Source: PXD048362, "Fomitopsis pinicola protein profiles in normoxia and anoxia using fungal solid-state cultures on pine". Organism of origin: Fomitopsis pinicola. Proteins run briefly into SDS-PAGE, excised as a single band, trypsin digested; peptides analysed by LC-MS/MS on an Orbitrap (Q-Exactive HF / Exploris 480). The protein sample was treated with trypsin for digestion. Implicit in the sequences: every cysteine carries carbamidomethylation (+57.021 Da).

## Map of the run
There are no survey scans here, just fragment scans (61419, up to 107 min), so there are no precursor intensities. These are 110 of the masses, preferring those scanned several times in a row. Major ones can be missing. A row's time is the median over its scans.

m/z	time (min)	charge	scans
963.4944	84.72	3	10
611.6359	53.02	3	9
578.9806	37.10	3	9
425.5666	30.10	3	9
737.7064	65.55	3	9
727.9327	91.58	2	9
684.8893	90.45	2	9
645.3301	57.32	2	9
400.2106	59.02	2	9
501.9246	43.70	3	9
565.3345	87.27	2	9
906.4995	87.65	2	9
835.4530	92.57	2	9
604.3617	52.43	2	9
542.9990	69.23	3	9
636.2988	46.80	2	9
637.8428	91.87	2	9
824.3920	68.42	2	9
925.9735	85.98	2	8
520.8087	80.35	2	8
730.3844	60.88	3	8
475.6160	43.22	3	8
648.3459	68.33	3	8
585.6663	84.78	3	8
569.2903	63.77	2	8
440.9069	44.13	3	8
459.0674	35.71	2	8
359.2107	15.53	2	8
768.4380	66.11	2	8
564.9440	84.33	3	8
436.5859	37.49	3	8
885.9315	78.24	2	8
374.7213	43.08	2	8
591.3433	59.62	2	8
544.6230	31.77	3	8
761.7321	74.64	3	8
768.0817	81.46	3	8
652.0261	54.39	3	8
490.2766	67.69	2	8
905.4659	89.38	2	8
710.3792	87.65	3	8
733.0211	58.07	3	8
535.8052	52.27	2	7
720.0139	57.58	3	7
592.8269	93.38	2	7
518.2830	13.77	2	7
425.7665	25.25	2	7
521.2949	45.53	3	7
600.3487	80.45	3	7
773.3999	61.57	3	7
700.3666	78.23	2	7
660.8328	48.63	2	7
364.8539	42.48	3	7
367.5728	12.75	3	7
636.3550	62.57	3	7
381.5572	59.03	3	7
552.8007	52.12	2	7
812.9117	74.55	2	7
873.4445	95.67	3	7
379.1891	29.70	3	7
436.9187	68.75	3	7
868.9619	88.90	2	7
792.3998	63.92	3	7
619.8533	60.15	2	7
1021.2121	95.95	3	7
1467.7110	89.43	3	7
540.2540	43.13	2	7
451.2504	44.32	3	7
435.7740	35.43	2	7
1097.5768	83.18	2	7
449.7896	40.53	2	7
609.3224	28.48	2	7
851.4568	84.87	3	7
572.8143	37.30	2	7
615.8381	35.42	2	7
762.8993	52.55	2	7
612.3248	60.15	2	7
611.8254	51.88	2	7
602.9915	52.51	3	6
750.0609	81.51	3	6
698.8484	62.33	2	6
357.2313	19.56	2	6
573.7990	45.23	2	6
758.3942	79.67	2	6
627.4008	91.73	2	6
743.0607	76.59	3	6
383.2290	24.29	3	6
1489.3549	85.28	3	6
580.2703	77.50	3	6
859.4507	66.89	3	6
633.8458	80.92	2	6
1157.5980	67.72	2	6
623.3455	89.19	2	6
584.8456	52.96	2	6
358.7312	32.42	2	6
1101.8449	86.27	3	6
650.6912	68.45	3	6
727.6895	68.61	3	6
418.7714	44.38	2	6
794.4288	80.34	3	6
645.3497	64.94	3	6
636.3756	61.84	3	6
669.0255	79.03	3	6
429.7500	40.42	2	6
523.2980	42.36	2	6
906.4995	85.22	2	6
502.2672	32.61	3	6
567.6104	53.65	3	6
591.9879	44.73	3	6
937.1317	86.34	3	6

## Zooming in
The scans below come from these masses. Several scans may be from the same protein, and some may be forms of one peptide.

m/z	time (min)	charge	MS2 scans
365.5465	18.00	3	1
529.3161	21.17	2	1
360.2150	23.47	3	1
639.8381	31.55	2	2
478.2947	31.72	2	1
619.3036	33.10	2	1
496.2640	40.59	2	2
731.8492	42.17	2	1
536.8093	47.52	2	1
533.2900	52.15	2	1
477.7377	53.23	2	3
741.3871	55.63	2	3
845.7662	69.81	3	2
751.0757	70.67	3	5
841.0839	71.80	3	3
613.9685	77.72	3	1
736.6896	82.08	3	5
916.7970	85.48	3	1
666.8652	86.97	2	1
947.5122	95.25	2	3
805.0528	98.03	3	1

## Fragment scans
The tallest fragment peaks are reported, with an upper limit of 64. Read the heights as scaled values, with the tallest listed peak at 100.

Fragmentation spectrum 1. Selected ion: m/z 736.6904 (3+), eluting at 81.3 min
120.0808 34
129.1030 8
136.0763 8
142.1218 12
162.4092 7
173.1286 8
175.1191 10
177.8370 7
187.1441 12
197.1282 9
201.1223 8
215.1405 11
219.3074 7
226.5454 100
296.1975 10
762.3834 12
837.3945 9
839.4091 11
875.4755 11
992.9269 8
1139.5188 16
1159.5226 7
Annotated peaks: none
Proposed peptides: unidentified

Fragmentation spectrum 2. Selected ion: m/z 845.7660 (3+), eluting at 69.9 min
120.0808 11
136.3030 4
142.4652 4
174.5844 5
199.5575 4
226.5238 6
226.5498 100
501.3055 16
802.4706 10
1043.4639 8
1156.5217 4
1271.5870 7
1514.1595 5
Annotated peaks:
120.0808  imm F
501.3055  y5
802.4706  y8
1043.4639  b10
1271.5870  b12
Proposed peptides:
- LTGTHSETSEIDFTTLTTVPGTVK [weak]

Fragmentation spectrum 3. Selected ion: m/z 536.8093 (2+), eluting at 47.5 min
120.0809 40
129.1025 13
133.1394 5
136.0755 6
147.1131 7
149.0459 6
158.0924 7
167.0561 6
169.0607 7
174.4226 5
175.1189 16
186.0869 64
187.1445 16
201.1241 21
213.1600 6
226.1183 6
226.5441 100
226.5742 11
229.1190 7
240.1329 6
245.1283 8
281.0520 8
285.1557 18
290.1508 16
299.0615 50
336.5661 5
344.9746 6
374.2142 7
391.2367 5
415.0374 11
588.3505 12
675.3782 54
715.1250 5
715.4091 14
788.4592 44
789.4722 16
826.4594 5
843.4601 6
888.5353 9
Annotated peaks:
158.0924  a2
169.0607  b2-NH3
175.1189  y1
186.0869  b2
285.1557  b3
374.2142  y3
588.3505  y5
675.3782  y6
788.4592  y7
Proposed peptides:
- ANVLSTLAQR [very strong]

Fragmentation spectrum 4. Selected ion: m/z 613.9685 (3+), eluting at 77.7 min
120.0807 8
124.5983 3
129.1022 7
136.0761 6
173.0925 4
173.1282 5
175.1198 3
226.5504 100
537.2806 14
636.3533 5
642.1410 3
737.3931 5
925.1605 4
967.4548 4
Annotated peaks:
120.0807  imm F
173.0925  a2
175.1198  y1
537.2806  y5
636.3533  y6
737.3931  y7
Proposed peptides:
- EASVKDMVDQTVSAFGR [strong]

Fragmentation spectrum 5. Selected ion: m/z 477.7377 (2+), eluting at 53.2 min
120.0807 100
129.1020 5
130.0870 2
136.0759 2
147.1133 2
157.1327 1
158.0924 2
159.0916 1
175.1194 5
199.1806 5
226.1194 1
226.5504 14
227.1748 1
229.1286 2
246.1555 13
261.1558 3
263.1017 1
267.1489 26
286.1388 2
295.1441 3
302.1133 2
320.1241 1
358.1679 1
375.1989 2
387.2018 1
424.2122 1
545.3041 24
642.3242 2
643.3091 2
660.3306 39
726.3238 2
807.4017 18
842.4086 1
Annotated peaks:
120.0807  imm F
158.0924  y1-NH3
175.1194  y1
229.1286  y2-NH3
246.1555  y2
263.1017  internal FD
267.1489  a2
286.1388  internal DGL
295.1441  b2
320.1241  internal FDG
358.1679  y3-NH3
375.1989  y3
545.3041  y5
642.3242  y6-H2O
643.3091  y6-NH3
660.3306  y6
807.4017  y7
Proposed peptides:
- FFDGLEAR [very strong]

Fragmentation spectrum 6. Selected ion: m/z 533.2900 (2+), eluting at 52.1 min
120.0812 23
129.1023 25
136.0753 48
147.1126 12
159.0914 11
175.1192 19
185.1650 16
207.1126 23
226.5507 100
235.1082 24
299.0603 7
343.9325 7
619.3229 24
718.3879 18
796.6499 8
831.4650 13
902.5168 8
Annotated peaks:
129.1023  y1-H2O
136.0753  imm Y
147.1126  y1
159.0914  imm W
207.1126  a2
235.1082  b2
619.3229  y6
718.3879  y7
831.4650  y8
902.5168  y9
Proposed peptides:
- YAIVWGASAK [very strong]

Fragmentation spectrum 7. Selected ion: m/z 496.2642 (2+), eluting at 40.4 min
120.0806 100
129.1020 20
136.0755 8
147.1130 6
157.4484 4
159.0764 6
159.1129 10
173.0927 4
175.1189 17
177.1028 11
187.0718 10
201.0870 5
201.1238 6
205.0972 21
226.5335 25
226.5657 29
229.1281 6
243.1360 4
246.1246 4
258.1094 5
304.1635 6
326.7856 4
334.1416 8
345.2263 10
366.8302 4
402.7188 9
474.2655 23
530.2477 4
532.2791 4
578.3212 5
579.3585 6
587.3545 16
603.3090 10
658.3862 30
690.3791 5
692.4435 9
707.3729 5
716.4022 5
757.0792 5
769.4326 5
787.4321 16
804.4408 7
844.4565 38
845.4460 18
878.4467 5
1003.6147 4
Annotated peaks:
120.0806  imm F
159.0764  internal GE-CO
173.0927  internal EA-CO
175.1189  y1
177.1028  a2
187.0718  internal GE
201.0870  internal EA
205.0972  b2
229.1281  y2-NH3
243.1360  internal IE
258.1094  internal GEA
334.1416  b3
345.2263  y3
474.2655  y4
587.3545  y5
658.3862  y6
769.4326  y7-H2O
787.4321  y7
844.4565  y8
Proposed peptides:
- FGEAIEVAR [very strong]

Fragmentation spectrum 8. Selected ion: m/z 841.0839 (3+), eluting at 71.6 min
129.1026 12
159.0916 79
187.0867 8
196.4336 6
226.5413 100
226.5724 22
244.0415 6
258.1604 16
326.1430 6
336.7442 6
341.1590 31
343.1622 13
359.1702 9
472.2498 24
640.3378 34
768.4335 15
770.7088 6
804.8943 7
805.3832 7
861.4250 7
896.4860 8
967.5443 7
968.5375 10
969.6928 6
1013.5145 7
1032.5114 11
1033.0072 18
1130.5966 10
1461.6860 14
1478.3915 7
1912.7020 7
Annotated peaks:
129.1026  y1-H2O
159.0916  imm W
326.1430  internal PNGG
341.1590  b3-H2O
343.1622  internal GGVE
359.1702  b3
472.2498  y5
640.3378  y7
768.4335  y8
804.8943  y15²⁺
861.4250  y16²⁺
896.4860  y9
967.5443  y10
1032.5114  y20²⁺
1033.0072  y20²⁺ 13C
1130.5966  y11
1461.6860  y14
Proposed peptides:
- ATWVGGVELFSDEYAQKPAPNGGK [strong]

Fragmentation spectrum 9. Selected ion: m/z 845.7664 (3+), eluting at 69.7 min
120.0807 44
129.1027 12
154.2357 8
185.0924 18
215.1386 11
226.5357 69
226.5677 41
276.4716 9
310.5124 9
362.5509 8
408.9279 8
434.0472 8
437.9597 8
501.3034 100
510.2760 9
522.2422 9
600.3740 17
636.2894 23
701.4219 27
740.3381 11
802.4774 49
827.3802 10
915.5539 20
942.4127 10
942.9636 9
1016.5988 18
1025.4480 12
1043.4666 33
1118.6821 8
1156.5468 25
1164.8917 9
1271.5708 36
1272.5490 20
Annotated peaks:
120.0807  imm F
129.1027  y1-H2O
215.1386  b2
501.3034  y5
510.2760  b5
522.2422  b10²⁺
600.3740  y6
636.2894  b12²⁺
701.4219  y7
802.4774  y8
827.3802  b8
915.5539  y9
1016.5988  y10
1025.4480  b10-H2O
1043.4666  b10
1156.5468  b11
1271.5708  b12
Proposed peptides:
- LTGTHSETSEIDFTTLTTVPGTVK [very strong]

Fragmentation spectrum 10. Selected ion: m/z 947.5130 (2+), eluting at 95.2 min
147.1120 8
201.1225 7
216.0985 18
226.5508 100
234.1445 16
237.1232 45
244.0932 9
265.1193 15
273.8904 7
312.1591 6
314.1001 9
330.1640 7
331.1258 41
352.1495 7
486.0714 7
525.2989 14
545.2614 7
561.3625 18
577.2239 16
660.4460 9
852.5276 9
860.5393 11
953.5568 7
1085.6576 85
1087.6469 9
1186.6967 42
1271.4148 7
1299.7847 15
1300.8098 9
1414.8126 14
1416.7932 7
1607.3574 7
Annotated peaks:
147.1120  y1
201.1225  internal SL
216.0985  internal SQ
234.1445  y2
237.1232  a2
244.0932  internal QD
265.1193  b2
330.1640  internal DIT
331.1258  internal SQD
352.1495  b3
525.2989  internal PQSLV
561.3625  y5
577.2239  b5-H2O
860.5393  y8
1085.6576  y10
1186.6967  y11
1299.7847  y12
1414.8126  y13
Proposed peptides:
- TYSQDITPQSLVTLLSK [very strong]

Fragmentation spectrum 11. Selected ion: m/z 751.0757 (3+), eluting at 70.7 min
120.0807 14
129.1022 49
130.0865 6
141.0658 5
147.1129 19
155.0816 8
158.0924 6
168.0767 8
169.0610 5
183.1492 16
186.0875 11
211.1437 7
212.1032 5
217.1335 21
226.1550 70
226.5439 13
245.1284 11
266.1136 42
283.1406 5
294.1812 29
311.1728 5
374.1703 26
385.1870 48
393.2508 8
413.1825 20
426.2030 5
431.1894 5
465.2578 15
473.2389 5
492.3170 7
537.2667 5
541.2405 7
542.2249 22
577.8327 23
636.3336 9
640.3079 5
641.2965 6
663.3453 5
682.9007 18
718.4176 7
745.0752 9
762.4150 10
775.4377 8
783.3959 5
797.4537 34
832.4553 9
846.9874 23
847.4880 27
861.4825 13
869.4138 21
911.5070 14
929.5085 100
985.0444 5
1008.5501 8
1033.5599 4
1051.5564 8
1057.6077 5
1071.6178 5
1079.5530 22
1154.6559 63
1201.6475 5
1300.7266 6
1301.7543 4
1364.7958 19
Annotated peaks:
120.0807  imm F
129.1022  y1-H2O
130.0865  y1-NH3
147.1129  y1
155.0816  internal GP
158.0924  a2
168.0767  b2-H2O
169.0610  b2-NH3
183.1492  internal PI-CO
186.0875  b2
211.1437  internal PI
212.1032  internal GPG
217.1335  internal PF-CO
226.1550  internal PK
245.1284  internal PF
266.1136  b3-NH3
283.1406  b3
294.1812  y2
374.1703  internal PFE
393.2508  y3
413.1825  b4-NH3
431.1894  internal GPFE
465.2578  y9²⁺
473.2389  internal PFEV
492.3170  y4
537.2667  internal PGPGEV
541.2405  b5-H2O
542.2249  b5-NH3
577.8327  y11²⁺
640.3079  b6-H2O
641.2965  b6-NH3
682.9007  y13²⁺
718.4176  y14²⁺
745.0752  p-H2O³⁺
775.4377  y7
797.4537  y16²⁺
832.4553  y8
846.9874  y17²⁺
847.4880  y17²⁺ 13C
869.4138  b9-H2O
911.5070  y18²⁺
929.5085  y9
985.0444  y19²⁺
1057.6077  y10
1079.5530  b11-H2O
1154.6559  y11
1364.7958  y13
Proposed peptides:
- QGPFEVGTAPIPKPGPGEVVFK [moderate]

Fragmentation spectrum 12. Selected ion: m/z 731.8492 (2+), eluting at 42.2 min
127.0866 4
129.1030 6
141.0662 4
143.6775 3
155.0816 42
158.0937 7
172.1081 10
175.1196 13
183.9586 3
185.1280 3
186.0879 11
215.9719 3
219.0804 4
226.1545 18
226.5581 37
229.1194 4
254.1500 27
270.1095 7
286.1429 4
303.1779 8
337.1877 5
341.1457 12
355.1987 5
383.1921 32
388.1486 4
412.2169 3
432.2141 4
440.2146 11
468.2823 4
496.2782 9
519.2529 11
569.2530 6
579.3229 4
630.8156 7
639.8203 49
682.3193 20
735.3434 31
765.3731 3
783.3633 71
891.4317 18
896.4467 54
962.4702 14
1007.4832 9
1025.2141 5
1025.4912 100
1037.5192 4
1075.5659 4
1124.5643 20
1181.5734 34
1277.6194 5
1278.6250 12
Annotated peaks:
158.0937  a2
175.1196  y1
186.0879  b2
388.1486  b4
735.3434  y6
891.4317  y8
962.4702  y9
1075.5659  y10
1277.6194  y12
Proposed peptides:
- NASDLAGVPQYGDR [strong]

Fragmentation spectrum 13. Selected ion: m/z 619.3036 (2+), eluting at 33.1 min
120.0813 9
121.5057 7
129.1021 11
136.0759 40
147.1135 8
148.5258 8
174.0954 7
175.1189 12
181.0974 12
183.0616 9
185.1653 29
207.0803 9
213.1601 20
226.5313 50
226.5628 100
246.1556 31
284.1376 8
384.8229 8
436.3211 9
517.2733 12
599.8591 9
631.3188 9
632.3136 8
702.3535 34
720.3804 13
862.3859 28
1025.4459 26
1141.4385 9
Annotated peaks:
136.0759  imm Y
175.1189  y1
185.1653  a2
213.1601  b2
246.1556  y2
517.2733  y5
631.3188  y6
702.3535  y7
862.3859  y8
1025.4459  y9
Proposed peptides:
- VLYCANVGDAR [very strong]

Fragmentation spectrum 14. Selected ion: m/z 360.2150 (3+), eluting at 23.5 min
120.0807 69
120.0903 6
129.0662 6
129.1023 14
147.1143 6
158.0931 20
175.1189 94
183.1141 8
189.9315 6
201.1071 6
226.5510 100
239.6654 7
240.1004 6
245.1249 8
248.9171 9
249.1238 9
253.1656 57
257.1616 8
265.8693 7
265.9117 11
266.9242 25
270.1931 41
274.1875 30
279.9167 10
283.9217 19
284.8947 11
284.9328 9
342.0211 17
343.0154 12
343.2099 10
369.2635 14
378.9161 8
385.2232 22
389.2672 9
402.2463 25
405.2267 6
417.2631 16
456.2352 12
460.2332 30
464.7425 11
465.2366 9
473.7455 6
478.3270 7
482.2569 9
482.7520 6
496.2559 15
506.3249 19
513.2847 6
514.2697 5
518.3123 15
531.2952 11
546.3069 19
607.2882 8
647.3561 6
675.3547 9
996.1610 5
Annotated peaks:
158.0931  y1-NH3
175.1189  y1
253.1656  b2-NH3
270.1931  b2
369.2635  b3
405.2267  y7²⁺
460.2332  y4
478.3270  a4
506.3249  b4
Proposed peptides:
- RLVHLPMGR [strong]

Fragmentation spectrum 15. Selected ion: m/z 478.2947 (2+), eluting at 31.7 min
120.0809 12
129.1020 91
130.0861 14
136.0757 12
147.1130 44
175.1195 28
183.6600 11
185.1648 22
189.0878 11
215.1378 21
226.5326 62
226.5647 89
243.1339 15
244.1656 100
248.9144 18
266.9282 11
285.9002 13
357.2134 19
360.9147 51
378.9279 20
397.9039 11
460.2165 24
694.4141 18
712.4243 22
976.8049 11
Annotated peaks: none
Proposed peptides: no peptide assigned

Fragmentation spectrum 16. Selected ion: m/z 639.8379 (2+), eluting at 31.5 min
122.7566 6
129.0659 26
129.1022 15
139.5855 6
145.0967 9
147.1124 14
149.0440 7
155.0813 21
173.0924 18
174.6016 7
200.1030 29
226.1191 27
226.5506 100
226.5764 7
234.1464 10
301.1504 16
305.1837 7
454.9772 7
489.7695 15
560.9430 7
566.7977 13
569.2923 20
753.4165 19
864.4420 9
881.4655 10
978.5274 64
Annotated peaks:
129.0659  b2
129.1022  y1-H2O
145.0967  internal AT-CO
147.1124  y1
155.0813  internal AT-H2O
173.0924  internal AT
200.1030  b3
226.1191  internal PQ
234.1464  y2
301.1504  b4
305.1837  y3
489.7695  y9²⁺
566.7977  y11-H2O²⁺
569.2923  y5
753.4165  y7
864.4420  y8-NH3
881.4655  y8
978.5274  y9
Proposed peptides:
- GAATPQLAYTASK [very strong]

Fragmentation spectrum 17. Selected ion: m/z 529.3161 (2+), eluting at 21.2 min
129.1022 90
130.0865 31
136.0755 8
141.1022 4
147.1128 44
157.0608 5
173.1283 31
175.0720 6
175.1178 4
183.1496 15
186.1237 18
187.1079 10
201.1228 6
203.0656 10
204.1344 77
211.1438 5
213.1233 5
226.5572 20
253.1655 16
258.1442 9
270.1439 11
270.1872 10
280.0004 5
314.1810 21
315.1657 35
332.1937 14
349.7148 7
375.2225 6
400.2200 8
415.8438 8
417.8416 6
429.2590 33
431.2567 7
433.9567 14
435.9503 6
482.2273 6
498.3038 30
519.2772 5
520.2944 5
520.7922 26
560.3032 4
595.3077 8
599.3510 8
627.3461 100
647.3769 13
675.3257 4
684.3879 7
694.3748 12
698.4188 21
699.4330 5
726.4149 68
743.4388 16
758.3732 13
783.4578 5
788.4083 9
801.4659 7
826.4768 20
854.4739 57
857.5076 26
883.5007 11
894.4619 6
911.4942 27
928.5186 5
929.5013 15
Annotated peaks:
129.1022  y1-H2O
130.0865  y1-NH3
147.1128  y1
173.1283  a2
201.1228  b2
429.2590  y8²⁺
519.2772  y5
647.3769  y6
743.4388  y7-NH3
857.5076  y8
Proposed peptides:
- SIPIKADVSK [strong]

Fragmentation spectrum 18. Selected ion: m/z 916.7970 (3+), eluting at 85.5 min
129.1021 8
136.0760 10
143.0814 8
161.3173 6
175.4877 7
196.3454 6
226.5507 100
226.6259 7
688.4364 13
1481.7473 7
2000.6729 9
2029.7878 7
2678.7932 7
Annotated peaks:
136.0760  imm Y
143.0814  b2
688.4364  y6
1481.7473  y13
Proposed peptides:
- AAEELLDYAYKNYSTDNVTVLVTR [weak]

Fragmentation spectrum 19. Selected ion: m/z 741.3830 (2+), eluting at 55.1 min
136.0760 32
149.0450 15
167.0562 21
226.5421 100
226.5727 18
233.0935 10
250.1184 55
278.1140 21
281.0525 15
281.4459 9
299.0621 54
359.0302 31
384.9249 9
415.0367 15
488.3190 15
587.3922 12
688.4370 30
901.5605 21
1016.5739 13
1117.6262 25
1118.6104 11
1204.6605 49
Annotated peaks:
136.0760  imm Y
250.1184  a2
278.1140  b2
488.3190  y4
587.3922  y5
688.4370  y6
901.5605  y8
1016.5739  y9
1117.6262  y10
1204.6605  y11
Proposed peptides:
- NYSTDNVTVLVTR [very strong]

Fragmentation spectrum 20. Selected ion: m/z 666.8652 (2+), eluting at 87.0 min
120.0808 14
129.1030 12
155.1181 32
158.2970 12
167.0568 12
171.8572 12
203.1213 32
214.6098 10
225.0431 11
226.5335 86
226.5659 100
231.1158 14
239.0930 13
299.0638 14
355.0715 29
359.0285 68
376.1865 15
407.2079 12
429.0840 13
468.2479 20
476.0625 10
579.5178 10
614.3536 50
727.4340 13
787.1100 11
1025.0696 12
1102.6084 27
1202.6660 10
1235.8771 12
Annotated peaks:
120.0808  imm F
129.1030  y1-H2O
203.1213  a2
231.1158  b2
376.1865  internal FDL
468.2479  internal LPQE
614.3536  y5
727.4340  y6
1102.6084  y9
Proposed peptides:
- VMFDLLPQELK [strong]

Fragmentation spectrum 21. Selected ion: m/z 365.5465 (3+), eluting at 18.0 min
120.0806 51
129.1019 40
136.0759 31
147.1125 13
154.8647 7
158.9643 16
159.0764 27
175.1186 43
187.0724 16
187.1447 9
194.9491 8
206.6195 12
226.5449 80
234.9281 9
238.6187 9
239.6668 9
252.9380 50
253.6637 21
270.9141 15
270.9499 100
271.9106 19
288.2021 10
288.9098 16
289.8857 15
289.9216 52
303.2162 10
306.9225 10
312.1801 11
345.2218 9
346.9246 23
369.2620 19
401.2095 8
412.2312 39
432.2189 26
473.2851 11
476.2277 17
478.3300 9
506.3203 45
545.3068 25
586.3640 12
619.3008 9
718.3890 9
Compared with scan 14, the neutral mass is about 15.99 Da heavier. Shared peaks include that scan's b3, b4 and y1. Moved by the same mass: scan 14's y4 to 476.2277.
Annotated peaks:
175.1186  y1
206.6195  y4-CH4SO²⁺
238.6187  y4²⁺
253.6637  b4²⁺
369.2620  b3
412.2312  y4-CH4SO
476.2277  y4
506.3203  b4
Proposed peptides:
- RLVHLPM[+15.9949]GR [strong]

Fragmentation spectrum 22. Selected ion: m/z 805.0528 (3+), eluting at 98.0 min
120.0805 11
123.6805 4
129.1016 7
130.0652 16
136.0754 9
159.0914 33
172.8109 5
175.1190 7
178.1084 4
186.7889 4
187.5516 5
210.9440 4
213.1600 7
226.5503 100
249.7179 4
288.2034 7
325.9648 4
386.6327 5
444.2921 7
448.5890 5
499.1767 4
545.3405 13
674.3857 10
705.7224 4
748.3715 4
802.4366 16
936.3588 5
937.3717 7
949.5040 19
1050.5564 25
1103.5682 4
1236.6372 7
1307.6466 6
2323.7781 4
Annotated peaks:
120.0805  imm F
159.0914  imm W
175.1190  y1
213.1600  internal VL
288.2034  y2
444.2921  y4
499.1767  b5-NH3
545.3405  y5
674.3857  y6
802.4366  y7
936.3588  b9
949.5040  y8
1050.5564  y9
1236.6372  y10
Proposed peptides:
- SGNEQFASDVAAWTFQETGVLR [strong]

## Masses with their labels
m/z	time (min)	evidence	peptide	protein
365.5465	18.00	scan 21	RLVHLPM[+15.9949]GR	NAD-binding protein (S8FNJ8)
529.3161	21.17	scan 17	SIPIKADVSK	NAD-binding protein (S8FNJ8)
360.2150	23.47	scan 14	RLVHLPMGR	NAD-binding protein (S8FNJ8)
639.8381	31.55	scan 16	GAATPQLAYTASK	NAD-binding protein (S8FNJ8)
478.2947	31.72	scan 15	unlabelled	-
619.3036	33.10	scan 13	VLYCANVGDAR	PPM-type phosphatase domain-containing protein (S8G3P4)
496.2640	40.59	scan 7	FGEAIEVAR	NAD-binding protein (S8FNJ8)
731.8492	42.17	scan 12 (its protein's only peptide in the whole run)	NASDLAGVPQYGDR	DUF1751-domain-containing protein (S8FTK9) (rests on one peptide)
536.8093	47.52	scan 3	ANVLSTLAQR	PABS domain-containing protein (S8F9P5)
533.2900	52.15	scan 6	YAIVWGASAK	Developmentally regulated GTP binding protein 1 (S8FNB8)
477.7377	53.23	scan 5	FFDGLEAR	Dolichyl-diphosphooligosaccharide--protein glycosyltransferase subunit WBP1 (S8ETT8)
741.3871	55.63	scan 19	NYSTDNVTVLVTR	PPM-type phosphatase domain-containing protein (S8G3P4)
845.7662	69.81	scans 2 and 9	LTGTHSETSEIDFTTLTTVPGTVK	Developmentally regulated GTP binding protein 1 (S8FNB8)
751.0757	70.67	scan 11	QGPFEVGTAPIPKPGPGEVVFK (uncertain)	-
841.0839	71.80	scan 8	ATWVGGVELFSDEYAQKPAPNGGK	Dolichyl-diphosphooligosaccharide--protein glycosyltransferase subunit WBP1 (S8ETT8)
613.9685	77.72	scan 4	EASVKDMVDQTVSAFGR	NAD-binding protein (S8FNJ8)
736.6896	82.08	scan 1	unlabelled	-
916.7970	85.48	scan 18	AAEELLDYAYKNYSTDNVTVLVTR (uncertain)	PPM-type phosphatase domain-containing protein (S8G3P4), if the peptide is right
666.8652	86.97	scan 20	VMFDLLPQELK	TauD/TfdA-like domain-containing protein (S8DJ16)
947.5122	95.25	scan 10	TYSQDITPQSLVTLLSK	Dolichyl-diphosphooligosaccharide--protein glycosyltransferase subunit WBP1 (S8ETT8)
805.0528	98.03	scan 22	SGNEQFASDVAAWTFQETGVLR	Dolichyl-diphosphooligosaccharide--protein glycosyltransferase subunit WBP1 (S8ETT8)

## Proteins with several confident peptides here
- Scans 4, 7, 14, 16, 17 and 21: 5 peptides of NAD-binding protein (FOMPIDRAFT_1117768, S8FNJ8, Fomitopsis schrenkii). These scans cover residues 60-86, 162-174 and 221-238 of its 282 residues.
- Scans 5, 8, 10 and 22: 4 peptides of Dolichyl-diphosphooligosaccharide--protein glycosyltransferase subunit WBP1 (FOMPIDRAFT_68212, S8ETT8, Fomitopsis schrenkii). These scans cover residues 43-50, 86-102 and 235-280 of its 440 residues.
- Scans 6 and 9: 2 peptides of Developmentally regulated GTP binding protein 1 (FOMPIDRAFT_89436, S8FNB8, Fomitopsis schrenkii). These scans cover residues 83-106 and 335-344 of its 368 residues. Scan 2 may belong here too.
- Scans 13 and 19: 2 peptides of PPM-type phosphatase domain-containing protein (FOMPIDRAFT_1034576, S8G3P4, Fomitopsis schrenkii). These scans cover residues 219-229 and 345-357 of its 371 residues. Scan 18 may belong here too.